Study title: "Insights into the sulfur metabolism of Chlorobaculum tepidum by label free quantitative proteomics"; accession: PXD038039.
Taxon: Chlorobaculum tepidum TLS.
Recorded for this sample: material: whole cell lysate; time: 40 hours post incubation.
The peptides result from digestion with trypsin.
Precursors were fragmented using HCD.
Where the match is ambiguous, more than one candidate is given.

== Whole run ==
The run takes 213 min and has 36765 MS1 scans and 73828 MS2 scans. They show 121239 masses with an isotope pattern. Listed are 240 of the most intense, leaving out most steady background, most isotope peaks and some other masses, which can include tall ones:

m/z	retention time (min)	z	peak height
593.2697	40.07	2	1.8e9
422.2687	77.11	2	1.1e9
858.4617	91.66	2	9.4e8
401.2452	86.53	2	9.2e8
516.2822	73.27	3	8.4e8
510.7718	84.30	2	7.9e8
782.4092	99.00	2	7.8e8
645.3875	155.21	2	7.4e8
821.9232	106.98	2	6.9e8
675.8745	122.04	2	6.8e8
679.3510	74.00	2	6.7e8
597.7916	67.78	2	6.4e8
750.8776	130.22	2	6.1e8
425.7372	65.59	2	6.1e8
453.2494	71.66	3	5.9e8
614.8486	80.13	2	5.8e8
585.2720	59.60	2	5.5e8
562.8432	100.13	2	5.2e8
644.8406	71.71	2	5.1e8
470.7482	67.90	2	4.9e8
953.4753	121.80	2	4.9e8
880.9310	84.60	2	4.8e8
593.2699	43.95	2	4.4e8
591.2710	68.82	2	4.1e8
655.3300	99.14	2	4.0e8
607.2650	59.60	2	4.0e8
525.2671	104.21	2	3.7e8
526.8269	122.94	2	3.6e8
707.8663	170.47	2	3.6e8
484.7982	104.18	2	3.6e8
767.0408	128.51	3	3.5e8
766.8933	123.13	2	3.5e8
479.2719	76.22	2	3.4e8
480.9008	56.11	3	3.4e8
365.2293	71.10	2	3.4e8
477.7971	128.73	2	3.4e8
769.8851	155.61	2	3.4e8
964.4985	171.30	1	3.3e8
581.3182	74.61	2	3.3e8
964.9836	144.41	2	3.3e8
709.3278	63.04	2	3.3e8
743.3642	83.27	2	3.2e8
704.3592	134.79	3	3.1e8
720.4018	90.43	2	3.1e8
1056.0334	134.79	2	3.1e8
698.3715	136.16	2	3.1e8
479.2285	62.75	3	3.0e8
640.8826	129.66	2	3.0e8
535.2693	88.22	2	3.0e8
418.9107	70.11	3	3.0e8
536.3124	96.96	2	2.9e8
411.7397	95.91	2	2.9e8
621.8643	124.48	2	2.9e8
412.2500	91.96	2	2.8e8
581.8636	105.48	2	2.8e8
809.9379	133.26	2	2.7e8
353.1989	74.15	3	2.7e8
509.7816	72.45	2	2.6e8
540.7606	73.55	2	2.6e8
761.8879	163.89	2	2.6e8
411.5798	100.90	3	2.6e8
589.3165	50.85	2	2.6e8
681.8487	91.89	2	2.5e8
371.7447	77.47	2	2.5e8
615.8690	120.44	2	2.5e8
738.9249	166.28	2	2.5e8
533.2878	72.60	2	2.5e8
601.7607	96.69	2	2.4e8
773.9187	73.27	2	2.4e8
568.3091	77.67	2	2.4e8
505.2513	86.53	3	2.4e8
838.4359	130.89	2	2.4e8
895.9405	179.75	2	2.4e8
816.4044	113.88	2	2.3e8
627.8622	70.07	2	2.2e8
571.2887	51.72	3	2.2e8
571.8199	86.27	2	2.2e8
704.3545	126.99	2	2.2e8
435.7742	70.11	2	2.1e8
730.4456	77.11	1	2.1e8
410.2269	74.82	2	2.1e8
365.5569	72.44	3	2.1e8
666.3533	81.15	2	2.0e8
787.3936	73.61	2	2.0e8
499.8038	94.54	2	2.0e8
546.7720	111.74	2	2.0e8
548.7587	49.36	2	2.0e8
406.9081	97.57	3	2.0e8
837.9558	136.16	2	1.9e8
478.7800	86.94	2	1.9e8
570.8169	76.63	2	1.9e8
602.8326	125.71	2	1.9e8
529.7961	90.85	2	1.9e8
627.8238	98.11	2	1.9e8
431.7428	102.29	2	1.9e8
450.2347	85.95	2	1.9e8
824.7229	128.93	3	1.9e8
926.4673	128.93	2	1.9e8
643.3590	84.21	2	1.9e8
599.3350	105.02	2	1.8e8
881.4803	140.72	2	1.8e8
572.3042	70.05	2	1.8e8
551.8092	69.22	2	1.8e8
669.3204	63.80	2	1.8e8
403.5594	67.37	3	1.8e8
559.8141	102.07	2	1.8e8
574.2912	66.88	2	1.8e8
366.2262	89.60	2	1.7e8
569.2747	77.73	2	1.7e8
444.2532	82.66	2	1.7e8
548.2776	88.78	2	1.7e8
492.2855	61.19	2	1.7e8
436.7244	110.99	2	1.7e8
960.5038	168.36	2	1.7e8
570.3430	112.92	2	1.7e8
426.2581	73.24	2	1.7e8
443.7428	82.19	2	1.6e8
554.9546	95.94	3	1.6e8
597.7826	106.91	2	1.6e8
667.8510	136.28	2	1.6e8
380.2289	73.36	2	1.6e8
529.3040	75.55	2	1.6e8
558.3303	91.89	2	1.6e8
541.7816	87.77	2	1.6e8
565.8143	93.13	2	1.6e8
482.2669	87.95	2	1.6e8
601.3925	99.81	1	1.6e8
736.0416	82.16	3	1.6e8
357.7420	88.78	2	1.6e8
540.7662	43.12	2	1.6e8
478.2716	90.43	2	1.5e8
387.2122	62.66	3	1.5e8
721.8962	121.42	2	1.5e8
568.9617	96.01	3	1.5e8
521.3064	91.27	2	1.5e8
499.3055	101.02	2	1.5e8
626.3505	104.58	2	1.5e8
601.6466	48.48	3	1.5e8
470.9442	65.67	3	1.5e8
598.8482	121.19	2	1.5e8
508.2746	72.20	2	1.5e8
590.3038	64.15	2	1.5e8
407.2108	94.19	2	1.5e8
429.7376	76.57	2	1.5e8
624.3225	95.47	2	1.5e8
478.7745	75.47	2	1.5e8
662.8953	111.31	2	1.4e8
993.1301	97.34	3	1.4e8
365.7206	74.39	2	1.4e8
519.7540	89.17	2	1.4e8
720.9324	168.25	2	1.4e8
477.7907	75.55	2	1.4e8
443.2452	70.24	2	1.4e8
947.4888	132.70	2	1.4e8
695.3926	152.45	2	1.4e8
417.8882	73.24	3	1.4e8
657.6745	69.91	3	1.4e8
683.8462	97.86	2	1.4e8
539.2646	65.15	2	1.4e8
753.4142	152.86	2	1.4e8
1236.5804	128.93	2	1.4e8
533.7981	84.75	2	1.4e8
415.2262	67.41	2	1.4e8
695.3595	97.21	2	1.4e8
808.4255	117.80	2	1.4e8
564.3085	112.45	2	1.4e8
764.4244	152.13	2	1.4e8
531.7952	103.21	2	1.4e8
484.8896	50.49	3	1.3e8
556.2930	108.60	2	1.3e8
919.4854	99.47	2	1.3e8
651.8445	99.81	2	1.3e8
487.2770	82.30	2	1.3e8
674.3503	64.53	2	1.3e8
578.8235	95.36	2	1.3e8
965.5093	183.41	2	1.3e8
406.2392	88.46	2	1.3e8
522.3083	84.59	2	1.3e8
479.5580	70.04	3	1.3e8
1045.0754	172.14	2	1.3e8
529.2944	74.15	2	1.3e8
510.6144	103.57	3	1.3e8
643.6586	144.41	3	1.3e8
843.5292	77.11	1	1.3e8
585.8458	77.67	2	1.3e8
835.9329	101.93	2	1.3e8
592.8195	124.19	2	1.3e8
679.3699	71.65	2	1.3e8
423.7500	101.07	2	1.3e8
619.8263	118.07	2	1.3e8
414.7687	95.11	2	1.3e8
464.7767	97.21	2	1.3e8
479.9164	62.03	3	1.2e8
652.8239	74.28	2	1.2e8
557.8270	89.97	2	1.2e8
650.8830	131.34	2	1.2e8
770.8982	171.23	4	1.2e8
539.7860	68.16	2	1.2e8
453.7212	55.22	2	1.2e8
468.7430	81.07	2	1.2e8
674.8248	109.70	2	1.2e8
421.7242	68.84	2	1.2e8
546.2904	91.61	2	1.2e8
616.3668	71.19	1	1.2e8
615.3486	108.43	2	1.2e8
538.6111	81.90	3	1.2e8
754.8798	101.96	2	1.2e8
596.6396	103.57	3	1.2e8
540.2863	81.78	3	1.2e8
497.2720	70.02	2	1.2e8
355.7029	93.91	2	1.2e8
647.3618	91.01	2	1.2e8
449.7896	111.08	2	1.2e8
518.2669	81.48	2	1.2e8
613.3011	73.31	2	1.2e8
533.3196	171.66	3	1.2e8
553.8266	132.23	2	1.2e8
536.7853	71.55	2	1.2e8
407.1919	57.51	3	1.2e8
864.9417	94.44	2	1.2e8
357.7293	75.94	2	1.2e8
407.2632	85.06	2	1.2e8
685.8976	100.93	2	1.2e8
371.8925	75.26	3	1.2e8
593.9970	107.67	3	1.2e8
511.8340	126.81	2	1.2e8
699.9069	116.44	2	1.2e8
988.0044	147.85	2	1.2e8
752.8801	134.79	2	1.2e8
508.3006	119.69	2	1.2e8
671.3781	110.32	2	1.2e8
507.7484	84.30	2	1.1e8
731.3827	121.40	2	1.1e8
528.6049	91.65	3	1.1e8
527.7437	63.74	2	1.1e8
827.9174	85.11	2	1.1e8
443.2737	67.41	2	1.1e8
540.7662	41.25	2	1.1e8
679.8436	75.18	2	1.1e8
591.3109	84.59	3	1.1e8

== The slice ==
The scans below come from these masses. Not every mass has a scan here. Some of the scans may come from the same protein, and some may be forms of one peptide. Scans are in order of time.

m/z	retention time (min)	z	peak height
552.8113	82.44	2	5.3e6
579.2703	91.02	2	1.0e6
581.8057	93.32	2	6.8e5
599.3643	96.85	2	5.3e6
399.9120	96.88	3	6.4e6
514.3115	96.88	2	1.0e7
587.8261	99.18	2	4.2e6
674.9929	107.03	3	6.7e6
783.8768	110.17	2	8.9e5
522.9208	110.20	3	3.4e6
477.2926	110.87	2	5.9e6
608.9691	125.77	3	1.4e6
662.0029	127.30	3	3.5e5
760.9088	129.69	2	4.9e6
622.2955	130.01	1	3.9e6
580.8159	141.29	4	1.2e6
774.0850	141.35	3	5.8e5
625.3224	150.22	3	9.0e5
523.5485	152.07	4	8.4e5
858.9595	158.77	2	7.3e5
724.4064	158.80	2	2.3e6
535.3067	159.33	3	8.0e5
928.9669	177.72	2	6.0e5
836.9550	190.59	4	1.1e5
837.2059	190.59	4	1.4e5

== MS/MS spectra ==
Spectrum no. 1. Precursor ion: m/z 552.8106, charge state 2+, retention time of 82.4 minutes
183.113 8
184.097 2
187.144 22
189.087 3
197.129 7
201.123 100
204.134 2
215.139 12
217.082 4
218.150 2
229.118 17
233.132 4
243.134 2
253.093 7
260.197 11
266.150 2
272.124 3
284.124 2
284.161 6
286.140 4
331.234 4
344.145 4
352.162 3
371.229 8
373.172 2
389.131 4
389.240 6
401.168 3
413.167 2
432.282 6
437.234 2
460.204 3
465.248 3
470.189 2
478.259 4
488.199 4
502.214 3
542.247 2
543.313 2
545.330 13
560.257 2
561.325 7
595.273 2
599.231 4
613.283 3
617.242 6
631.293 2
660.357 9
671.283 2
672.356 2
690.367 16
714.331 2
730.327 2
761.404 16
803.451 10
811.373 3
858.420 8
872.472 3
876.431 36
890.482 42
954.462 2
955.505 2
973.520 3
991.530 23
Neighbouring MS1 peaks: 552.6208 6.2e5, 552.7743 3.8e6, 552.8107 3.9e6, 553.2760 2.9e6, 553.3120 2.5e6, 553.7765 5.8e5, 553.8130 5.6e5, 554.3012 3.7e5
Candidate: ITSLEETALK (firm, 99%)
Fragment assignments:
183.113 8 unknown
184.097 2 unknown
187.144 22 a2
189.087 3 unknown
197.129 7 b2-H2O
201.123 100 unknown
204.134 2 unknown
215.139 12 b2
217.082 4 unknown
218.150 2 unknown
229.118 17 unknown
233.132 4 unknown
243.134 2 unknown
253.093 7 unknown
260.197 11 y2
266.150 2 unknown
272.124 3 unknown
284.124 2 unknown
284.161 6 b3-H2O
286.140 4 unknown
331.234 4 y3
344.145 4 unknown
352.162 3 unknown
371.229 8 unknown
373.172 2 unknown
389.131 4 unknown
389.240 6 unknown
401.168 3 unknown
413.167 2 unknown
432.282 6 y4
437.234 2 y8-NH3++
460.204 3 unknown
465.248 3 unknown
470.189 2 unknown
478.259 4 unknown
488.199 4 unknown
502.214 3 unknown
542.247 2 unknown
543.313 2 y5-H2O
545.330 13 unknown
560.257 2 unknown
561.325 7 y5
595.273 2 unknown
599.231 4 unknown
613.283 3 unknown
617.242 6 unknown
631.293 2 unknown
660.357 9 unknown
671.283 2 unknown
672.356 2 y6-H2O
690.367 16 y6
714.331 2 unknown
730.327 2 unknown
761.404 16 unknown
803.451 10 y7
811.373 3 unknown
858.420 8 unknown
872.472 3 y8-H2O
876.431 36 unknown
890.482 42 y8
954.462 2 unknown
955.505 2 unknown
973.520 3 y9-H2O
991.530 23 y9
Probably mixed in: DLDTDGVEIK (2+), giving b2 229.118, b3 344.145, y3 389.240, y5 545.330, b6 617.242, y6 660.357, y7 761.404, y8 876.431

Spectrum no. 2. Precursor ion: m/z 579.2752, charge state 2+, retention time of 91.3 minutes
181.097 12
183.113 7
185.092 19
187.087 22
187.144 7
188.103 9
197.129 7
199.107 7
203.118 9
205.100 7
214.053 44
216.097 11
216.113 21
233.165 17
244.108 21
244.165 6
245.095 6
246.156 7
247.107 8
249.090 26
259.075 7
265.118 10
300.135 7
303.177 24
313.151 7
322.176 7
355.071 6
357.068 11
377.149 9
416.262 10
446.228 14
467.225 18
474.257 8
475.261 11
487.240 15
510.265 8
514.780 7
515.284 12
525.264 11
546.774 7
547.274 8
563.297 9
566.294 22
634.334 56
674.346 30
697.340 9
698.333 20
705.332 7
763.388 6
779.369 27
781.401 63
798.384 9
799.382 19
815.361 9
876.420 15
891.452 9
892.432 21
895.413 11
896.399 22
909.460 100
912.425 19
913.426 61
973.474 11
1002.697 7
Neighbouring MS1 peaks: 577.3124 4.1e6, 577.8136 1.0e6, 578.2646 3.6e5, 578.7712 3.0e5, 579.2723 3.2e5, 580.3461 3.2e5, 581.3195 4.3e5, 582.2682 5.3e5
Candidate: TM[Oxidation]QFSMLGAR (firm, 99%)
Fragment assignments:
181.097 12 unknown
183.113 7 unknown
185.092 19 b2-CH4SO
187.087 22 unknown
187.144 7 unknown
188.103 9 unknown
197.129 7 unknown
199.107 7 unknown
203.118 9 unknown
205.100 7 unknown
214.053 44 unknown
216.097 11 unknown
216.113 21 unknown
233.165 17 unknown
244.108 21 unknown
244.165 6 unknown
245.095 6 unknown
246.156 7 y2
247.107 8 unknown
249.090 26 b2
259.075 7 unknown
265.118 10 unknown
300.135 7 unknown
303.177 24 y3
313.151 7 b3-CH4SO
322.176 7 unknown
355.071 6 unknown
357.068 11 unknown
377.149 9 b3
416.262 10 y4
446.228 14 y8-H2O++
467.225 18 unknown
474.257 8 unknown
475.261 11 unknown
487.240 15 unknown
510.265 8 unknown
514.780 7 unknown
515.284 12 unknown
525.264 11 unknown
546.774 7 unknown
547.274 8 parent-CH4SO++
563.297 9 unknown
566.294 22 unknown
634.334 56 y6
674.346 30 unknown
697.340 9 unknown
698.333 20 unknown
705.332 7 unknown
763.388 6 y7-H2O
779.369 27 unknown
781.401 63 y7
798.384 9 unknown
799.382 19 unknown
815.361 9 unknown
876.420 15 unknown
891.452 9 y8-H2O
892.432 21 y8-NH3
895.413 11 unknown
896.399 22 unknown
909.460 100 y8
912.425 19 unknown
913.426 61 unknown
973.474 11 unknown
1002.697 7 unknown
Probably mixed in: GWNTMVYER (2+), giving b2 244.108, y3 467.225, y4 566.294, y6 798.384, y7 912.425

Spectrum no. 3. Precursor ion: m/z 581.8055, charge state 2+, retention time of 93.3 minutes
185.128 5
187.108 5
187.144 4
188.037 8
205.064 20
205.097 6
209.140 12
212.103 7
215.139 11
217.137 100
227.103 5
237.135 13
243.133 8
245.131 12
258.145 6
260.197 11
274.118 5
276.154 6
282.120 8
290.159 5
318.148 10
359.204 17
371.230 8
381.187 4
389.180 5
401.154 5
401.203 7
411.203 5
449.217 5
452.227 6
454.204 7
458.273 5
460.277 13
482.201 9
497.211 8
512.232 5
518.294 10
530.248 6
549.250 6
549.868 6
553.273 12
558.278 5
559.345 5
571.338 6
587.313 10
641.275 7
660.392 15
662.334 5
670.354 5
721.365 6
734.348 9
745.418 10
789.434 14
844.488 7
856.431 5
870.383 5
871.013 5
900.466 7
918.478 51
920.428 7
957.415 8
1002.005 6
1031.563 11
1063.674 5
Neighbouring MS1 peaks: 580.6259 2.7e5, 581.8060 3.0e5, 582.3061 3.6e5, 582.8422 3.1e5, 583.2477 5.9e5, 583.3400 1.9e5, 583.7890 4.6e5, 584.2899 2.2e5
Candidate: MIEETVAELK (firm, 99%)
Fragment assignments:
185.128 5 unknown
187.108 5 unknown
187.144 4 unknown
188.037 8 unknown
205.064 20 unknown
205.097 6 unknown
209.140 12 unknown
212.103 7 unknown
215.139 11 unknown
217.137 100 a2
227.103 5 unknown
237.135 13 unknown
243.133 8 unknown
245.131 12 b2
258.145 6 unknown
260.197 11 y2
274.118 5 unknown
276.154 6 unknown
282.120 8 unknown
290.159 5 unknown
318.148 10 unknown
359.204 17 unknown
371.230 8 y3-H2O
381.187 4 unknown
389.180 5 unknown
401.154 5 unknown
401.203 7 int(ETVA)
411.203 5 unknown
449.217 5 unknown
452.227 6 unknown
454.204 7 unknown
458.273 5 unknown
460.277 13 y4
482.201 9 unknown
497.211 8 unknown
512.232 5 unknown
518.294 10 unknown
530.248 6 unknown
549.250 6 unknown
549.868 6 unknown
553.273 12 unknown
558.278 5 unknown
559.345 5 y5
571.338 6 unknown
587.313 10 unknown
641.275 7 unknown
660.392 15 y6
662.334 5 unknown
670.354 5 unknown
721.365 6 unknown
734.348 9 unknown
745.418 10 unknown
789.434 14 y7
844.488 7 unknown
856.431 5 unknown
870.383 5 unknown
871.013 5 unknown
900.466 7 y8-H2O
918.478 51 y8
920.428 7 unknown
957.415 8 unknown
1002.005 6 unknown
1031.563 11 y9
1063.674 5 unknown

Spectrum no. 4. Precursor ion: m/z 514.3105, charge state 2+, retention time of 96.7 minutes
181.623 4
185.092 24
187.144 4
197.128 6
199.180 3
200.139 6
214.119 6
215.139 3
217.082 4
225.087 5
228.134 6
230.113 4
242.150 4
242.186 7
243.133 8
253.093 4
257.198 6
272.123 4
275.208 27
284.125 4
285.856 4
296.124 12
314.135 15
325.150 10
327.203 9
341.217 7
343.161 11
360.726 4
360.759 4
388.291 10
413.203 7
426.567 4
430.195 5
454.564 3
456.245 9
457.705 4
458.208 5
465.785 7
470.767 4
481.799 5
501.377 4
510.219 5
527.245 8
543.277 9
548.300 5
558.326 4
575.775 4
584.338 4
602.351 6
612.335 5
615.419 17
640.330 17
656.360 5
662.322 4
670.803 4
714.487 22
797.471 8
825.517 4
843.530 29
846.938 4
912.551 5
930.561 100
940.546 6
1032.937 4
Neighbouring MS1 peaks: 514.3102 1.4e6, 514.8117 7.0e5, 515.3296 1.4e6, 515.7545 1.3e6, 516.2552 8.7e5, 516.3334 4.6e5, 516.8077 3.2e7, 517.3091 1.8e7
Candidate: PSEVNLLKK (firm, 99%)
Fragment assignments:
181.623 4 unknown
185.092 24 b2
187.144 4 unknown
197.128 6 unknown
199.180 3 unknown
200.139 6 int(NL-CO)
214.119 6 int(VN)
215.139 3 unknown
217.082 4 int(SE)
225.087 5 unknown
228.134 6 int(NL)
230.113 4 unknown
242.150 4 unknown
242.186 7 int(LK)
243.133 8 unknown
253.093 4 unknown
257.198 6 y2-H2O
272.123 4 unknown
275.208 27 y2
284.125 4 unknown
285.856 4 unknown
296.124 12 b3-H2O
314.135 15 b3
325.150 10 int(EVN-H2O)
327.203 9 int(VNL)
341.217 7 int(NLL)
343.161 11 int(EVN)
360.726 4 unknown
360.759 4 unknown
388.291 10 y3
413.203 7 b4
426.567 4 unknown
430.195 5 int(SEVN)
454.564 3 unknown
456.245 9 int(EVNL)
457.705 4 unknown
458.208 5 unknown
465.785 7 y8++
470.767 4 unknown
481.799 5 unknown
501.377 4 y4
510.219 5 b5-NH3
527.245 8 b5
543.277 9 unknown
548.300 5 unknown
558.326 4 unknown
575.775 4 unknown
584.338 4 unknown
602.351 6 unknown
612.335 5 a6
615.419 17 y5
640.330 17 b6
656.360 5 unknown
662.322 4 unknown
670.803 4 unknown
714.487 22 y6
797.471 8 unknown
825.517 4 y7-H2O
843.530 29 y7
846.938 4 unknown
912.551 5 y8-H2O
930.561 100 y8
940.546 6 unknown
1032.937 4 unknown

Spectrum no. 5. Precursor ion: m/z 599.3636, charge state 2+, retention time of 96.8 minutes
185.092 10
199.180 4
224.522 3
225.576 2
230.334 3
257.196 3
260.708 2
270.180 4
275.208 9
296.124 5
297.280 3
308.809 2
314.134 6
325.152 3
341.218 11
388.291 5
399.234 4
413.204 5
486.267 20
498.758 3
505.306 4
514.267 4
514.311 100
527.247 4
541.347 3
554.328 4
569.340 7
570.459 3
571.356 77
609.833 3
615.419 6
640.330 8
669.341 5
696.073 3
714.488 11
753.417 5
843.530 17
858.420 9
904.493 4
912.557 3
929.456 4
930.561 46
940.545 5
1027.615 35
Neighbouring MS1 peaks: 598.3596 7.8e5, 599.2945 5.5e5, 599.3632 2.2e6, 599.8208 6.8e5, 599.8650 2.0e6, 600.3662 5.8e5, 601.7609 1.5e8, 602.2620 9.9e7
Against scan 4, this peptide measures about 170.11 Da heavier. The two peak together, so the shorter may have broken off the longer in the ion source. Shared peaks include that scan's y2, y3, y5, y6, y7 and y8.
Candidate: GIPSEVNLLKK (firm, 99%)
Fragment assignments:
185.092 10 int(PS)
199.180 4 unknown
224.522 3 unknown
225.576 2 unknown
230.334 3 unknown
257.196 3 y2-H2O
260.708 2 unknown
270.180 4 unknown
275.208 9 y2
296.124 5 int(PSE-H2O)
297.280 3 unknown
308.809 2 unknown
314.134 6 int(PSE)
325.152 3 unknown
341.218 11 int(NLL)
388.291 5 y3
399.234 4 unknown
413.204 5 int(PSEV)
486.267 20 unknown
498.758 3 unknown
505.306 4 y9-H2O++
514.267 4 unknown
514.311 100 y9++
527.247 4 int(PSEVN)
541.347 3 unknown
554.328 4 unknown
569.340 7 unknown
570.459 3 unknown
571.356 77 unknown
609.833 3 unknown
615.419 6 y5
640.330 8 int(PSEVNL)
669.341 5 unknown
696.073 3 unknown
714.488 11 y6
753.417 5 unknown
843.530 17 y7
858.420 9 unknown
904.493 4 unknown
912.557 3 y8-H2O
929.456 4 unknown
930.561 46 y8
940.545 5 unknown
1027.615 35 y9

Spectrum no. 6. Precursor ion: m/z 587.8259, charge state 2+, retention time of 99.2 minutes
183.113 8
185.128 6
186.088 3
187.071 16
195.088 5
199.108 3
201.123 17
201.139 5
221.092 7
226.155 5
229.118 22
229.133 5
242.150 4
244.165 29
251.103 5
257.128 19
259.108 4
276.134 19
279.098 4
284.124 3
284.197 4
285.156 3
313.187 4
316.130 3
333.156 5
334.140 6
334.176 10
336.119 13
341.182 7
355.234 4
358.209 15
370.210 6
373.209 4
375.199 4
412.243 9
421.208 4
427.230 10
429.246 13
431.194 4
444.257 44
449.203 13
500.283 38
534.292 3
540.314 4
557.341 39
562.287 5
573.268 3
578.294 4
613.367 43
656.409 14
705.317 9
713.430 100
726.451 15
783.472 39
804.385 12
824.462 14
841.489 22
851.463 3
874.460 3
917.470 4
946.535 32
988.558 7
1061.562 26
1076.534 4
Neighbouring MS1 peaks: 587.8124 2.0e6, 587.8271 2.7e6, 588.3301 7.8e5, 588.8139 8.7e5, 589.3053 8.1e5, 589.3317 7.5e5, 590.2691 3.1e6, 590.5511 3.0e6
Candidate: IDYGLIAANPK (firm, 99%)
Fragment assignments:
183.113 8 unknown
185.128 6 unknown
186.088 3 unknown
187.071 16 unknown
195.088 5 unknown
199.108 3 unknown
201.123 17 a2
201.139 5 unknown
221.092 7 unknown
226.155 5 y2-H2O
229.118 22 b2
229.133 5 unknown
242.150 4 unknown
244.165 29 y2
251.103 5 unknown
257.128 19 unknown
259.108 4 unknown
276.134 19 unknown
279.098 4 unknown
284.124 3 unknown
284.197 4 int(GLI)
285.156 3 unknown
313.187 4 unknown
316.130 3 unknown
333.156 5 unknown
334.140 6 unknown
334.176 10 int(YGL)
336.119 13 int(DYG)
341.182 7 y3-NH3
355.234 4 int(GLIA)
358.209 15 y3
370.210 6 int(IAAN)
373.209 4 unknown
375.199 4 unknown
412.243 9 unknown
421.208 4 a4
427.230 10 unknown
429.246 13 y4
431.194 4 b4-H2O
444.257 44 unknown
449.203 13 b4
500.283 38 y5
534.292 3 a5
540.314 4 unknown
557.341 39 unknown
562.287 5 b5
573.268 3 unknown
578.294 4 unknown
613.367 43 y6
656.409 14 unknown
705.317 9 unknown
713.430 100 unknown
726.451 15 y7
783.472 39 y8
804.385 12 unknown
824.462 14 unknown
841.489 22 unknown
851.463 3 unknown
874.460 3 unknown
917.470 4 unknown
946.535 32 y9
988.558 7 unknown
1061.562 26 y10
1076.534 4 unknown
Probably mixed in: GEFQGVLPTAR (2+), giving b2 187.071, b3 334.140, y4 444.257, y5 557.341, y6 656.409, y7 713.430, y8 841.489, y9 988.558

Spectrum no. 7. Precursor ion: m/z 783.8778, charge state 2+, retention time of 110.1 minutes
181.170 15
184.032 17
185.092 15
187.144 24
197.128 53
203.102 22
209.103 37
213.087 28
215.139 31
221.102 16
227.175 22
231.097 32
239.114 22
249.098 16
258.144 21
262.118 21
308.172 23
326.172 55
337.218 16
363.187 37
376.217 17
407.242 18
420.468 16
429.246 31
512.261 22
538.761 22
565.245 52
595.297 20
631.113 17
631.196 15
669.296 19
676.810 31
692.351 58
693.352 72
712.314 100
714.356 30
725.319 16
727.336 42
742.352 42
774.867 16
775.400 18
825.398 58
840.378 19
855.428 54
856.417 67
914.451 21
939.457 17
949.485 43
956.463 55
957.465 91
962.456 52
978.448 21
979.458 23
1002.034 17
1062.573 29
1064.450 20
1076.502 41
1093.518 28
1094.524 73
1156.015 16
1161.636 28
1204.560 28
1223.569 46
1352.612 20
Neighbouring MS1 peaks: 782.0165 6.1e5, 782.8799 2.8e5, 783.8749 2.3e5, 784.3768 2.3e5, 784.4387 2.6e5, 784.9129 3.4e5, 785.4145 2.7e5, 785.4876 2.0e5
Candidate: LTEFNHLFSDSEK (firm, 99%)
Fragment assignments:
181.170 15 unknown
184.032 17 unknown
185.092 15 unknown
187.144 24 a2
197.128 53 b2-H2O
203.102 22 int(TE-CO)
209.103 37 unknown
213.087 28 int(TE-H2O)
215.139 31 b2
221.102 16 unknown
227.175 22 unknown
231.097 32 int(TE)
239.114 22 unknown
249.098 16 unknown
258.144 21 y2-H2O
262.118 21 int(FN)
308.172 23 unknown
326.172 55 b3-H2O
337.218 16 unknown
363.187 37 y3
376.217 17 unknown
407.242 18 unknown
420.468 16 unknown
429.246 31 unknown
512.261 22 int(FNHL)
538.761 22 unknown
565.245 52 y5
595.297 20 unknown
631.113 17 unknown
631.196 15 unknown
669.296 19 unknown
676.810 31 y11++
692.351 58 unknown
693.352 72 unknown
712.314 100 y6
714.356 30 a6
725.319 16 b6-NH3
727.336 42 y12++
742.352 42 b6
774.867 16 parent-H2O++
775.400 18 unknown
825.398 58 y7
840.378 19 unknown
855.428 54 b7
856.417 67 unknown
914.451 21 unknown
939.457 17 unknown
949.485 43 unknown
956.463 55 unknown
957.465 91 unknown
962.456 52 y8
978.448 21 unknown
979.458 23 unknown
1002.034 17 unknown
1062.573 29 unknown
1064.450 20 unknown
1076.502 41 y9
1093.518 28 unknown
1094.524 73 unknown
1156.015 16 unknown
1161.636 28 unknown
1204.560 28 b10
1223.569 46 y10
1352.612 20 y11
Probably mixed in: AHVVVIGGGFGGATVAR (2+), giving b2 209.103, b3 308.172, b4 407.242, y11 949.485, y12 1062.573, y13 1161.636

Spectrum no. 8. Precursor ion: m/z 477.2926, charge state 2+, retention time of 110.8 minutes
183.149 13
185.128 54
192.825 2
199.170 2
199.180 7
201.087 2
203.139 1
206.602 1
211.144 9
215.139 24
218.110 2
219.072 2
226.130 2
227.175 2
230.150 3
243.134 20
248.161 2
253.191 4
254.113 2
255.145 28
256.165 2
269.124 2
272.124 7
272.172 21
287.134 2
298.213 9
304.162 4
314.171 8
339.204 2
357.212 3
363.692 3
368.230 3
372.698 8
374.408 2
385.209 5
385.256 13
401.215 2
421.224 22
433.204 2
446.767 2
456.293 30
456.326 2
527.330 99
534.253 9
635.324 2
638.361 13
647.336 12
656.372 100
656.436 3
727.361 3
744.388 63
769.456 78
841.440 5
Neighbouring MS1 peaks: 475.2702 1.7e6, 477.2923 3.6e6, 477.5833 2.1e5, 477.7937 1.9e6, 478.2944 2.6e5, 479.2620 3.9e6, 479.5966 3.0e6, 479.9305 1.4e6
Candidate: ALLEAALPR (firm, 99%)
Fragment assignments:
183.149 13 int(LP-CO)
185.128 54 b2
192.825 2 unknown
199.170 2 unknown
199.180 7 int(LL-CO)
201.087 2 int(EA)
203.139 1 unknown
206.602 1 unknown
211.144 9 int(LP)
215.139 24 int(LE-CO)
218.110 2 unknown
219.072 2 unknown
226.130 2 unknown
227.175 2 int(LL)
230.150 3 unknown
243.134 20 int(LE)
248.161 2 unknown
253.191 4 unknown
254.113 2 int(EAA-H2O)
255.145 28 y2-NH3
256.165 2 int(AAL)
269.124 2 unknown
272.124 7 int(EAA)
272.172 21 y2
287.134 2 unknown
298.213 9 b3
304.162 4 unknown
314.171 8 int(LEA)
339.204 2 unknown
357.212 3 unknown
363.692 3 unknown
368.230 3 y3-NH3
372.698 8 unknown
374.408 2 unknown
385.209 5 int(LEAA)
385.256 13 y3
401.215 2 unknown
421.224 22 unknown
433.204 2 unknown
446.767 2 unknown
456.293 30 y4
456.326 2 unknown
527.330 99 y5
534.253 9 unknown
635.324 2 unknown
638.361 13 y6-H2O
647.336 12 unknown
656.372 100 y6
656.436 3 unknown
727.361 3 unknown
744.388 63 unknown
769.456 78 y7
841.440 5 unknown

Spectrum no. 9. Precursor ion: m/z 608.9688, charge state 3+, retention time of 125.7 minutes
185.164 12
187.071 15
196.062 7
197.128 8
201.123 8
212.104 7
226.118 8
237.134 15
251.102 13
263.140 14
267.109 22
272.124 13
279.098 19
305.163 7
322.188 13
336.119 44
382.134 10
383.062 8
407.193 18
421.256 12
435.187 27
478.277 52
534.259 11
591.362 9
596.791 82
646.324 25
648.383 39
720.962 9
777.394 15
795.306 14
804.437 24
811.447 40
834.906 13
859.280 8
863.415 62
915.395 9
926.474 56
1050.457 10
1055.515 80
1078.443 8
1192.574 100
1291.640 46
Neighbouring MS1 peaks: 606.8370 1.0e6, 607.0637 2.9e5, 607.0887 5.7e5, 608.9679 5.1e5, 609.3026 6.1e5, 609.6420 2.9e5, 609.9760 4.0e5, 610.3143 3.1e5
Candidate: VGDYVVHEDYGIGVFR (firm, 99%)
Fragment assignments:
185.164 12 unknown
187.071 15 unknown
196.062 7 unknown
197.128 8 unknown
201.123 8 unknown
212.104 7 unknown
226.118 8 unknown
237.134 15 int(VH)
251.102 13 int(DY-CO)
263.140 14 int(YV)
267.109 22 int(HE)
272.124 13 b3
279.098 19 int(DY)
305.163 7 y2-NH3
322.188 13 y2
336.119 44 int(GDY)
382.134 10 int(HED)
383.062 8 unknown
407.193 18 a4
421.256 12 y3
435.187 27 b4
478.277 52 y4
534.259 11 b5
591.362 9 y5
596.791 82 y10++
646.324 25 y11++
648.383 39 y6
720.962 9 unknown
777.394 15 y13++
795.306 14 unknown
804.437 24 unknown
811.447 40 y7
834.906 13 y14++
859.280 8 unknown
863.415 62 y15++
915.395 9 unknown
926.474 56 y8
1050.457 10 unknown
1055.515 80 y9
1078.443 8 unknown
1192.574 100 y10
1291.640 46 y11

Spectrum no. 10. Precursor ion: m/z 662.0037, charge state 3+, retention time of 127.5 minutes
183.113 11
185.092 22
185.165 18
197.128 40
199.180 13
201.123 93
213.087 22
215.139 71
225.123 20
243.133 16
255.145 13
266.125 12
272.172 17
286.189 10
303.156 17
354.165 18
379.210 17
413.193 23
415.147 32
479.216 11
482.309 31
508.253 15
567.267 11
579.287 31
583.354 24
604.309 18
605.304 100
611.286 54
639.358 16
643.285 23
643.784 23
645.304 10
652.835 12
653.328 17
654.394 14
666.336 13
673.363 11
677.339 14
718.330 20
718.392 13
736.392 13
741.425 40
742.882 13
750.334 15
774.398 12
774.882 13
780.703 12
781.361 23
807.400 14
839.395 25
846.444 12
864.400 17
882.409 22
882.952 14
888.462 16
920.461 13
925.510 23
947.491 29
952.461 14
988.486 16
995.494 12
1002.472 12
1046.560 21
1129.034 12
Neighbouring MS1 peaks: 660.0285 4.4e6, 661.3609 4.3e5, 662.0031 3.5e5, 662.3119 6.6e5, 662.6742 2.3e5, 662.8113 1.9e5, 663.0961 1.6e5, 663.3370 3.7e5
Candidate: HQFPGVDTLTM[Oxidation]SATPIPR (firm, 99%)
Fragment assignments:
183.113 11 unknown
185.092 22 unknown
185.165 18 unknown
197.128 40 unknown
199.180 13 unknown
201.123 93 unknown
213.087 22 unknown
215.139 71 unknown
225.123 20 unknown
243.133 16 unknown
255.145 13 y2-NH3
266.125 12 b2
272.172 17 y2
286.189 10 unknown
303.156 17 unknown
354.165 18 unknown
379.210 17 unknown
413.193 23 b3
415.147 32 unknown
479.216 11 unknown
482.309 31 y4
508.253 15 unknown
567.267 11 b5
579.287 31 unknown
583.354 24 y5
604.309 18 unknown
605.304 100 unknown
611.286 54 unknown
639.358 16 unknown
643.285 23 unknown
643.784 23 unknown
645.304 10 unknown
652.835 12 unknown
653.328 17 unknown
654.394 14 y6
666.336 13 b6
673.363 11 unknown
677.339 14 unknown
718.330 20 unknown
718.392 13 unknown
736.392 13 unknown
741.425 40 y7
742.882 13 unknown
750.334 15 unknown
774.398 12 unknown
774.882 13 unknown
780.703 12 unknown
781.361 23 b7
807.400 14 unknown
839.395 25 unknown
846.444 12 unknown
864.400 17 b8-H2O
882.409 22 b8
882.952 14 unknown
888.462 16 y8
920.461 13 unknown
925.510 23 y9-CH4SO
947.491 29 unknown
952.461 14 unknown
988.486 16 unknown
995.494 12 b9
1002.472 12 unknown
1046.560 21 unknown
1129.034 12 unknown
Probably mixed in: DIPDSDVWM[Oxidation]SHGDKVTQLPEGFR (4+), giving y3 379.210, y4 508.253, y5 605.304, y6 718.392, y7 846.444, y8 947.491, y9 1046.560

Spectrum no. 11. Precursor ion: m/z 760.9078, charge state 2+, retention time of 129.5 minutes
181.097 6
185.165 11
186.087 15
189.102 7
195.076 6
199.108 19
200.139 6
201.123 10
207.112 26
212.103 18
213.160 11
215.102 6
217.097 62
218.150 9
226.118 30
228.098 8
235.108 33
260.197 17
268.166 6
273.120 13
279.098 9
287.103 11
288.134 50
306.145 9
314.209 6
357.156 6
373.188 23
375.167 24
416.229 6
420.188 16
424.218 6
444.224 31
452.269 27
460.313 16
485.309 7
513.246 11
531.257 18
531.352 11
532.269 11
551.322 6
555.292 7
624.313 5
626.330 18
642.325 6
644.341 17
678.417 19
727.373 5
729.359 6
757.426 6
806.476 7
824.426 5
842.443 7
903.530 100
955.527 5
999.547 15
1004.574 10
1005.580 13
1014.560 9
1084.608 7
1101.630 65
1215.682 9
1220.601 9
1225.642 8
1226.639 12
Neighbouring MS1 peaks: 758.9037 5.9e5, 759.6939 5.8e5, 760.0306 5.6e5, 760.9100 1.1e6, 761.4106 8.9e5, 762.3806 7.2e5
Candidate: FSANPTPQFASIIK (firm, 99%)
Fragment assignments:
181.097 6 int(PT-H2O)
185.165 11 unknown
186.087 15 int(AN)
189.102 7 unknown
195.076 6 unknown
199.108 19 int(PT)
200.139 6 unknown
201.123 10 int(SI)
207.112 26 a2
212.103 18 int(NP)
213.160 11 unknown
215.102 6 unknown
217.097 62 b2-H2O
218.150 9 unknown
226.118 30 int(PQ)
228.098 8 unknown
235.108 33 b2
260.197 17 y2
268.166 6 unknown
273.120 13 int(SAN)
279.098 9 unknown
287.103 11 unknown
288.134 50 b3-H2O
306.145 9 b3
314.209 6 int(SII)
357.156 6 unknown
373.188 23 int(PQF)
375.167 24 unknown
416.229 6 unknown
420.188 16 b4
424.218 6 int(PTPQ)
444.224 31 int(PQFA)
452.269 27 y8++
460.313 16 y4
485.309 7 unknown
513.246 11 unknown
531.257 18 int(PQFAS)
531.352 11 y5
532.269 11 unknown
551.322 6 y10++
555.292 7 unknown
624.313 5 unknown
626.330 18 unknown
642.325 6 int(PTPQFA)
644.341 17 int(PQFASI)
678.417 19 y6
727.373 5 unknown
729.359 6 unknown
757.426 6 unknown
806.476 7 y7
824.426 5 unknown
842.443 7 unknown
903.530 100 y8
955.527 5 unknown
999.547 15 unknown
1004.574 10 y9
1005.580 13 unknown
1014.560 9 unknown
1084.608 7 y10-NH3
1101.630 65 y10
1215.682 9 y11
1220.601 9 unknown
1225.642 8 unknown
1226.639 12 unknown

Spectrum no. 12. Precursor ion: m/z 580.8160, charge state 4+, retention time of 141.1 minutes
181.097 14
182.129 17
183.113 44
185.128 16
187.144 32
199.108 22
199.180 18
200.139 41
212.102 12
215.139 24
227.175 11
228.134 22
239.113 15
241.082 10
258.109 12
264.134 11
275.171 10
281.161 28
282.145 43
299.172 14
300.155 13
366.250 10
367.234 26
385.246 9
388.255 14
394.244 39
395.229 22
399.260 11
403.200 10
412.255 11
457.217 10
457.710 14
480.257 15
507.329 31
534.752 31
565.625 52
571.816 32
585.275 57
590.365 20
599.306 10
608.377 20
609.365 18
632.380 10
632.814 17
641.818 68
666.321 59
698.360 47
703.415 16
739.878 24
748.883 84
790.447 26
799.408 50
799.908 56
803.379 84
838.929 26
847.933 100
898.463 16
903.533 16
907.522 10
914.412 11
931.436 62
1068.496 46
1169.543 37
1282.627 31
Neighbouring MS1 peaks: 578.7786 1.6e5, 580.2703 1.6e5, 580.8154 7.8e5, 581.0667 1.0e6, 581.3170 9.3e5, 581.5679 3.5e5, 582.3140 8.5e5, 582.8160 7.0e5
Candidate: QVAILTPTTILTHQHGESFAR (firm, 99%)
Fragment assignments:
181.097 14 int(TP-H2O)
182.129 17 unknown
183.113 44 unknown
185.128 16 int(AI)
187.144 32 int(LT-CO)
199.108 22 int(TP)
199.180 18 int(IL-CO)
200.139 41 a2
212.102 12 unknown
215.139 24 int(LT)
227.175 11 int(IL)
228.134 22 b2
239.113 15 int(TH)
241.082 10 unknown
258.109 12 unknown
264.134 11 unknown
275.171 10 unknown
281.161 28 b3-H2O
282.145 43 b3-NH3
299.172 14 b3
300.155 13 int(TPT)
366.250 10 unknown
367.234 26 unknown
385.246 9 unknown
388.255 14 unknown
394.244 39 b4-H2O
395.229 22 b4-NH3
399.260 11 int(AILT)
403.200 10 unknown
412.255 11 b4
457.217 10 y8-H2O++
457.710 14 y8-NH3++
480.257 15 y4
507.329 31 b5-H2O
534.752 31 y9++
565.625 52 y15+++
571.816 32 unknown
585.275 57 y10++
590.365 20 unknown
599.306 10 y16+++
608.377 20 b6-H2O
609.365 18 b6-NH3
632.380 10 unknown
632.814 17 y11-H2O++
641.818 68 y11++
666.321 59 y6
698.360 47 y12++
703.415 16 unknown
739.878 24 y13-H2O++
748.883 84 y13++
790.447 26 unknown
799.408 50 y14++
799.908 56 y14++ M+1
803.379 84 y7
838.929 26 y15-H2O++
847.933 100 y15++
898.463 16 y16++
903.533 16 unknown
907.522 10 b9-H2O
914.412 11 y8-NH3
931.436 62 y8
1068.496 46 y9
1169.543 37 y10
1282.627 31 y11

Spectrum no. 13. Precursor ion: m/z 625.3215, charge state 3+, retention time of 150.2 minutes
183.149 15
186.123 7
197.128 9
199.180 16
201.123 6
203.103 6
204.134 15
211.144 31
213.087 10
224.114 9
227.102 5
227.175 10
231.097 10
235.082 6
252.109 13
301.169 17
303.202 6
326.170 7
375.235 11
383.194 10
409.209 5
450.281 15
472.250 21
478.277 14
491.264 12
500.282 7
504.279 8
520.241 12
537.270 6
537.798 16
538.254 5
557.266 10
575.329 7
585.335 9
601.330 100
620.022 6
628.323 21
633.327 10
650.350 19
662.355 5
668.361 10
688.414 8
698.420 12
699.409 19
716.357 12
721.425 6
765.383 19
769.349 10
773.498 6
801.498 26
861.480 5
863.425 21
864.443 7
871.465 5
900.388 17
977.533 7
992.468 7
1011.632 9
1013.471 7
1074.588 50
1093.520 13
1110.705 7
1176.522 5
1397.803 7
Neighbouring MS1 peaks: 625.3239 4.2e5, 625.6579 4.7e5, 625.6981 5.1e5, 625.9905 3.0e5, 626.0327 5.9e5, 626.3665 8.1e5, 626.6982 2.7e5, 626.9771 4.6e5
Candidate: QPVETIITEFDPETVR (firm, 99%)
Fragment assignments:
183.149 15 unknown
186.123 7 unknown
197.128 9 unknown
199.180 16 unknown
201.123 6 unknown
203.103 6 unknown
204.134 15 unknown
211.144 31 unknown
213.087 10 unknown
224.114 9 unknown
227.102 5 unknown
227.175 10 unknown
231.097 10 unknown
235.082 6 unknown
252.109 13 unknown
301.169 17 y5++
303.202 6 unknown
326.170 7 int(PVE)
375.235 11 y3
383.194 10 unknown
409.209 5 unknown
450.281 15 unknown
472.250 21 unknown
478.277 14 unknown
491.264 12 unknown
500.282 7 unknown
504.279 8 y4
520.241 12 unknown
537.270 6 b5-H2O
537.798 16 unknown
538.254 5 b5-NH3
557.266 10 unknown
575.329 7 unknown
585.335 9 unknown
601.330 100 y5
620.022 6 unknown
628.323 21 unknown
633.327 10 unknown
650.350 19 b6-H2O
662.355 5 unknown
668.361 10 b6
688.414 8 unknown
698.420 12 unknown
699.409 19 unknown
716.357 12 y6
721.425 6 unknown
765.383 19 unknown
769.349 10 unknown
773.498 6 unknown
801.498 26 unknown
861.480 5 unknown
863.425 21 y7
864.443 7 y15-H2O++
871.465 5 unknown
900.388 17 unknown
977.533 7 unknown
992.468 7 y8
1011.632 9 unknown
1013.471 7 unknown
1074.588 50 unknown
1093.520 13 y9
1110.705 7 unknown
1176.522 5 unknown
1397.803 7 unknown

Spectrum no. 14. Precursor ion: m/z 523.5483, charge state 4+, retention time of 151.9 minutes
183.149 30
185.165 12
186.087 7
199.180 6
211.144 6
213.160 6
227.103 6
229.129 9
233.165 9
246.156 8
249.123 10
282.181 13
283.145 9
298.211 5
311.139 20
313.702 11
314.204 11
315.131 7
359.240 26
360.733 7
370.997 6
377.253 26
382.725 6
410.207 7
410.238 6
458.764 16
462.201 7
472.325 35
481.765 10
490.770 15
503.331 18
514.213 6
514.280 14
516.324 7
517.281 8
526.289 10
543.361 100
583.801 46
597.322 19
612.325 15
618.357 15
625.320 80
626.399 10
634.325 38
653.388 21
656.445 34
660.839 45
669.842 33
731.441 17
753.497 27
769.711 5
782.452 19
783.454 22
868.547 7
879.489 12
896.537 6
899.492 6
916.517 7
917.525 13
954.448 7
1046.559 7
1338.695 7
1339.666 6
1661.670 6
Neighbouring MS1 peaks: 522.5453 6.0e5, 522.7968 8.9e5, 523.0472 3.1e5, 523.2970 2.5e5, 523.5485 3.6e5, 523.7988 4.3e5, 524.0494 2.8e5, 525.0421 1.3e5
Candidate: LVFRHPETADTAPLALIAR (firm, 99%)
Fragment assignments:
183.149 30 int(PL-CO)
185.165 12 a2
186.087 7 unknown
199.180 6 unknown
211.144 6 int(PL)
213.160 6 b2
227.103 6 int(PE)
229.129 9 y2-NH3
233.165 9 unknown
246.156 8 y2
249.123 10 unknown
282.181 13 int(APL)
283.145 9 unknown
298.211 5 int(LAL)
311.139 20 unknown
313.702 11 unknown
314.204 11 unknown
315.131 7 unknown
359.240 26 y3
360.733 7 unknown
370.997 6 unknown
377.253 26 y7++
382.725 6 unknown
410.207 7 unknown
410.238 6 unknown
458.764 16 unknown
462.201 7 unknown
472.325 35 y4
481.765 10 b8-H2O++
490.770 15 b8++
503.331 18 unknown
514.213 6 int(PETAD)
514.280 14 unknown
516.324 7 b4
517.281 8 b9-H2O++
526.289 10 b9++
543.361 100 y5
583.801 46 b10++
597.322 19 unknown
612.325 15 unknown
618.357 15 unknown
625.320 80 b11-H2O++
626.399 10 unknown
634.325 38 b11++
653.388 21 b5
656.445 34 y6
660.839 45 b12-H2O++
669.842 33 b12++
731.441 17 unknown
753.497 27 y7
769.711 5 unknown
782.452 19 unknown
783.454 22 unknown
868.547 7 unknown
879.489 12 b7
896.537 6 unknown
899.492 6 unknown
916.517 7 unknown
917.525 13 unknown
954.448 7 unknown
1046.559 7 unknown
1338.695 7 unknown
1339.666 6 unknown
1661.670 6 unknown
Probably mixed in: LLRDGVQIFEGQLDSLKR (4+), giving y4 503.331, y5 618.357, y6 731.441, b7 782.452, y8 916.517

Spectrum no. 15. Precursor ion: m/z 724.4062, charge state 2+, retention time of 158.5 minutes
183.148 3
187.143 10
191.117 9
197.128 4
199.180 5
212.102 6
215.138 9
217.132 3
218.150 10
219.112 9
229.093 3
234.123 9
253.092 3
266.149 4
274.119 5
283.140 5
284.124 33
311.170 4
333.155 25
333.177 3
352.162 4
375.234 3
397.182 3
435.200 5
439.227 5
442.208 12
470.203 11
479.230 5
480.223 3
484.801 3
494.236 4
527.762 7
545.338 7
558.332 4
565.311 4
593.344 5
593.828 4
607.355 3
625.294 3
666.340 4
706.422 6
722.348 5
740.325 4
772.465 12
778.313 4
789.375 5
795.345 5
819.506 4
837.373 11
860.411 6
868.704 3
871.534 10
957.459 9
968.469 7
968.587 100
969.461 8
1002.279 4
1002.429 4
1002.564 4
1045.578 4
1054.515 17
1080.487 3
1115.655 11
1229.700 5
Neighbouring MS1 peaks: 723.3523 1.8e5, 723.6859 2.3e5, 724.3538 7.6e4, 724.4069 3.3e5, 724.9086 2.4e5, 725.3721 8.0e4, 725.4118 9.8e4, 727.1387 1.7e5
Candidate: FANFPVNIAVLSR (firm, 99%)
Fragment assignments:
183.148 3 unknown
187.143 10 unknown
191.117 9 a2
197.128 4 unknown
199.180 5 unknown
212.102 6 unknown
215.138 9 unknown
217.132 3 unknown
218.150 10 unknown
219.112 9 b2
229.093 3 unknown
234.123 9 unknown
253.092 3 unknown
266.149 4 unknown
274.119 5 unknown
283.140 5 unknown
284.124 33 unknown
311.170 4 int(PVN)
333.155 25 b3
333.177 3 unknown
352.162 4 unknown
375.234 3 y3
397.182 3 unknown
435.200 5 unknown
439.227 5 unknown
442.208 12 unknown
470.203 11 unknown
479.230 5 unknown
480.223 3 b4
484.801 3 y9++
494.236 4 unknown
527.762 7 unknown
545.338 7 y5
558.332 4 y10++
565.311 4 unknown
593.344 5 unknown
593.828 4 unknown
607.355 3 unknown
625.294 3 unknown
666.340 4 unknown
706.422 6 unknown
722.348 5 unknown
740.325 4 unknown
772.465 12 y7
778.313 4 unknown
789.375 5 unknown
795.345 5 unknown
819.506 4 unknown
837.373 11 unknown
860.411 6 unknown
868.704 3 unknown
871.534 10 y8
957.459 9 unknown
968.469 7 unknown
968.587 100 y9
969.461 8 unknown
1002.279 4 unknown
1002.429 4 unknown
1002.564 4 unknown
1045.578 4 unknown
1054.515 17 unknown
1080.487 3 unknown
1115.655 11 y10
1229.700 5 y11

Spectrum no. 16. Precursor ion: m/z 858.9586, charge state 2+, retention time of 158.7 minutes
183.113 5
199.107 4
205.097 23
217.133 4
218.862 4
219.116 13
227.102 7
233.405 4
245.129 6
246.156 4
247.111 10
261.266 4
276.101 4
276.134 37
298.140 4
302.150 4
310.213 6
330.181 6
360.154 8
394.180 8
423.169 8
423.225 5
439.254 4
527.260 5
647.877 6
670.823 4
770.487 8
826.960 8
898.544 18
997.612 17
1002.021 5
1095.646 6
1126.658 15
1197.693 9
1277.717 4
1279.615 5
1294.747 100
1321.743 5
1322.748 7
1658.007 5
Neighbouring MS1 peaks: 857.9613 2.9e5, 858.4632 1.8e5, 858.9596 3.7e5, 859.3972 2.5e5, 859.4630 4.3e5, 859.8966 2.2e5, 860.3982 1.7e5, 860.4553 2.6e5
Candidate: FGAM[Oxidation]PAEVQNLLALAR (firm, 99%)
Fragment assignments:
183.113 5 unknown
199.107 4 unknown
205.097 23 b2
217.133 4 unknown
218.862 4 unknown
219.116 13 unknown
227.102 7 unknown
233.405 4 unknown
245.129 6 unknown
246.156 4 y2
247.111 10 unknown
261.266 4 unknown
276.101 4 int(GAM[Oxidation])
276.134 37 b3
298.140 4 int(PAE)
302.150 4 unknown
310.213 6 unknown
330.181 6 unknown
360.154 8 unknown
394.180 8 unknown
423.169 8 b4
423.225 5 unknown
439.254 4 unknown
527.260 5 b6-CH4SO
647.877 6 y12++
670.823 4 unknown
770.487 8 y7
826.960 8 parent-CH4SO++
898.544 18 y8
997.612 17 y9
1002.021 5 unknown
1095.646 6 unknown
1126.658 15 y10
1197.693 9 y11
1277.717 4 y12-NH3
1279.615 5 unknown
1294.747 100 y12
1321.743 5 unknown
1322.748 7 unknown
1658.007 5 unknown

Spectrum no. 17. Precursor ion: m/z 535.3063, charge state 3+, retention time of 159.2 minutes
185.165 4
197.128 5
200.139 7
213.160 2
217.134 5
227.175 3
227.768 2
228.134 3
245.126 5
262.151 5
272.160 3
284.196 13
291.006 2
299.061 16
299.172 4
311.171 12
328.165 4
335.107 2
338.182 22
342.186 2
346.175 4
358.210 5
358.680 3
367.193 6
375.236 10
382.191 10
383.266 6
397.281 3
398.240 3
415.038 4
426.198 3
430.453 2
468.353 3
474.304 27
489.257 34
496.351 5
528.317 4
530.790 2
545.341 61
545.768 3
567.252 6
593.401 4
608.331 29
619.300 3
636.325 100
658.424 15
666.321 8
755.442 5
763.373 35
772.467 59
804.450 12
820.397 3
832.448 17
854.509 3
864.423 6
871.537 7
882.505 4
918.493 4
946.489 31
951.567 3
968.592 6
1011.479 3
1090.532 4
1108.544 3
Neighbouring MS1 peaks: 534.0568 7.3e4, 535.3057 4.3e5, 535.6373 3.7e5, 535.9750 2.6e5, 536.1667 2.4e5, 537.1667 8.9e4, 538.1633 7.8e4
Compared with scan 15, this peptide measures about 156.10 Da heavier. The peaks in common include scan 15's y3, y5, y7, y8 and y9. Moved by the same mass: that scan's b3 to 489.257 (b4 here), b4 to 636.325 (b5 here).
Candidate: RFANFPVNIAVLSR (firm, 99%)
Fragment assignments:
185.165 4 int(VL-CO)
197.128 5 int(PV)
200.139 7 int(NI-CO)
213.160 2 int(VL)
217.134 5 unknown
227.175 3 unknown
227.768 2 unknown
228.134 3 int(NI)
245.126 5 y2-NH3
262.151 5 y2
272.160 3 unknown
284.196 13 int(IAV)
291.006 2 unknown
299.061 16 unknown
299.172 4 int(NIA)
311.171 12 int(PVN)
328.165 4 unknown
335.107 2 unknown
338.182 22 unknown
342.186 2 unknown
346.175 4 unknown
358.210 5 y3-NH3
358.680 3 b6-NH3++
367.193 6 b6++
375.236 10 y3
382.191 10 unknown
383.266 6 unknown
397.281 3 int(IAVL)
398.240 3 int(VNIA)
415.038 4 unknown
426.198 3 unknown
430.453 2 unknown
468.353 3 unknown
474.304 27 y4
489.257 34 b4
496.351 5 unknown
528.317 4 y5-NH3
530.790 2 unknown
545.341 61 y5
545.768 3 unknown
567.252 6 unknown
593.401 4 unknown
608.331 29 a5
619.300 3 b5-NH3
636.325 100 b5
658.424 15 y6
666.321 8 unknown
755.442 5 y7-NH3
763.373 35 unknown
772.467 59 y7
804.450 12 a7
820.397 3 unknown
832.448 17 b7
854.509 3 y8-NH3
864.423 6 unknown
871.537 7 y8
882.505 4 unknown
918.493 4 a8
946.489 31 b8
951.567 3 y9-NH3
968.592 6 y9
1011.479 3 unknown
1090.532 4 unknown
1108.544 3 unknown

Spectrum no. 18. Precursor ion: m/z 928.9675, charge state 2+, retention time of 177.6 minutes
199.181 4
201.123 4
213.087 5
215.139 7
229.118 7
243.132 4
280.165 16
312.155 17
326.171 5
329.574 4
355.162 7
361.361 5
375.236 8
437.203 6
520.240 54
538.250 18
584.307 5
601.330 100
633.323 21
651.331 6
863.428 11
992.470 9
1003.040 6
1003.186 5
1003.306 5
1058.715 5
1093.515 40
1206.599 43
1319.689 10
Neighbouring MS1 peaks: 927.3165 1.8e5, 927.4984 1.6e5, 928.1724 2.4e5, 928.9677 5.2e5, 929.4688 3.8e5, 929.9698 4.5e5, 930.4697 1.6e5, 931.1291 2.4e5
Relative to scan 13, the neutral mass is about 17.02 Da lighter. Recurring here: that scan's y3, y5, y7, y8 and y9. Moved by the same mass: scan 13's b6 to 651.331.
Candidate: [Gln->pyro-Glu]-QPVETIITEFDPETVR (firm, 99%)
Fragment assignments:
199.181 4 unknown
201.123 4 int(TV)
213.087 5 int(DP)
215.139 7 int(TI)
229.118 7 int(VE)
243.132 4 unknown
280.165 16 a3
312.155 17 unknown
326.171 5 int(PVE)
329.574 4 unknown
355.162 7 unknown
361.361 5 unknown
375.236 8 y3
437.203 6 b4
520.240 54 b5-H2O
538.250 18 b5
584.307 5 y5-NH3
601.330 100 y5
633.323 21 b6-H2O
651.331 6 b6
863.428 11 y7
992.470 9 y8
1003.040 6 unknown
1003.186 5 unknown
1003.306 5 unknown
1058.715 5 unknown
1093.515 40 y9
1206.599 43 y10
1319.689 10 y11

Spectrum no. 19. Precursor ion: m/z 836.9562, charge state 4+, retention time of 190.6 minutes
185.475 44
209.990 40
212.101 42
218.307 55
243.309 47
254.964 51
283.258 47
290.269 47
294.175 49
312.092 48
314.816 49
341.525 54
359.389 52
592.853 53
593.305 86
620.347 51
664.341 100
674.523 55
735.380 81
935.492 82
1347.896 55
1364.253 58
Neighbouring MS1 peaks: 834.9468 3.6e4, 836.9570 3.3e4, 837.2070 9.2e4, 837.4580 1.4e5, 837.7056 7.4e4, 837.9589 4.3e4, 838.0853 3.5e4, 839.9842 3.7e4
Candidate: FSANPTPQFASIIKRPVDLVLDSLAASAPYR (tentative, 60%)
Fragment assignments:
185.475 44 unknown
209.990 40 unknown
212.101 42 unknown
218.307 55 unknown
243.309 47 unknown
254.964 51 unknown
283.258 47 unknown
290.269 47 unknown
294.175 49 unknown
312.092 48 unknown
314.816 49 unknown
341.525 54 unknown
359.389 52 unknown
592.853 53 unknown
593.305 86 y5
620.347 51 unknown
664.341 100 y6
674.523 55 unknown
735.380 81 y7
935.492 82 y9
1347.896 55 unknown
1364.253 58 y25++

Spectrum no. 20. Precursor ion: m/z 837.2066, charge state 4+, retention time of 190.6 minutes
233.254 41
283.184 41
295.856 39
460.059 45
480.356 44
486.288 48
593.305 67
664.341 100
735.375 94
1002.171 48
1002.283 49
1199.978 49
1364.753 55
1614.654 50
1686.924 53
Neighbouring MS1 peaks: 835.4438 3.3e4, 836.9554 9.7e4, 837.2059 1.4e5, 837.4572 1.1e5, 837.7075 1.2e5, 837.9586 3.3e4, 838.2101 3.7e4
Candidate: FSANPTPQFASIIKRPVDLVLDSLAASAPYR picked at isotope +1 (tentative, 60%)
Fragment assignments:
233.254 41 unknown
283.184 41 unknown
295.856 39 unknown
460.059 45 unknown
480.356 44 unknown
486.288 48 unknown
593.305 67 y5
664.341 100 y6
735.375 94 y7
1002.171 48 unknown
1002.283 49 unknown
1199.978 49 unknown
1364.753 55 unknown
1614.654 50 unknown
1686.924 53 y16

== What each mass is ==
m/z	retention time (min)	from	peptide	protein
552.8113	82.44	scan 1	ITSLEETALK	mfd
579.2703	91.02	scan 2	TM[Oxidation]QFSMLGAR	mfd
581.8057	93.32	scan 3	MIEETVAELK	mfd
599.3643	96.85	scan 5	GIPSEVNLLKK	P-II family protein (Q8KDR0)
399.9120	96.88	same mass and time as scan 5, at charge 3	GIPSEVNLLKK	P-II family protein (Q8KDR0)
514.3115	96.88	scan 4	PSEVNLLKK	P-II family protein (Q8KDR0)
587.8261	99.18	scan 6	IDYGLIAANPK	Muramoyltetrapeptide carboxypeptidase, putative (Q8KAC7)
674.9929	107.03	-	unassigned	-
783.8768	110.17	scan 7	LTEFNHLFSDSEK	mfd
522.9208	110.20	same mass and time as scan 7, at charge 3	LTEFNHLFSDSEK	mfd
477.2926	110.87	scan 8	ALLEAALPR	mfd
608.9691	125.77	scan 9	VGDYVVHEDYGIGVFR	mfd
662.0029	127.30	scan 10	HQFPGVDTLTM[Oxidation]SATPIPR	mfd
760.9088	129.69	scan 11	FSANPTPQFASIIK	mfd
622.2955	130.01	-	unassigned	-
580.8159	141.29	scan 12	QVAILTPTTILTHQHGESFAR	mfd
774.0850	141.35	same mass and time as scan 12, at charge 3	QVAILTPTTILTHQHGESFAR	mfd
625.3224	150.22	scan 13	QPVETIITEFDPETVR	mfd
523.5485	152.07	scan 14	LVFRHPETADTAPLALIAR	mfd
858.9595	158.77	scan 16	FGAM[Oxidation]PAEVQNLLALAR	mfd
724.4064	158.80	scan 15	FANFPVNIAVLSR	mfd
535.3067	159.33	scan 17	RFANFPVNIAVLSR	mfd
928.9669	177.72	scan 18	[Gln->pyro-Glu]-QPVETIITEFDPETVR	mfd
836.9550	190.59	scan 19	FSANPTPQFASIIKRPVDLVLDSLAASAPYR (uncertain)	mfd, if the peptide is right
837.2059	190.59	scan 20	FSANPTPQFASIIKRPVDLVLDSLAASAPYR picked at isotope +1 (uncertain)	mfd, if the peptide is right

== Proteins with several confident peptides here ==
- Scans 1, 2, 3, 7, 8, 9, 10, 11, 12, 13, 14, 15, 16, 17 and 18: 14 peptides of Transcription-repair-coupling factor (mfd, Q8KEN4). These scans cover residues 26-39, 292-300, 426-441, 598-632, 691-718, 731-746, 766-775, 925-947, 1004-1019 and 1084-1102 of its 1113 residues. Scans 19 and 20 may belong here too.
- Scans 4 and 5: 2 peptides of P-II family protein (CT0985, Q8KDR0). These scans cover residues 48-58 of its 113 residues.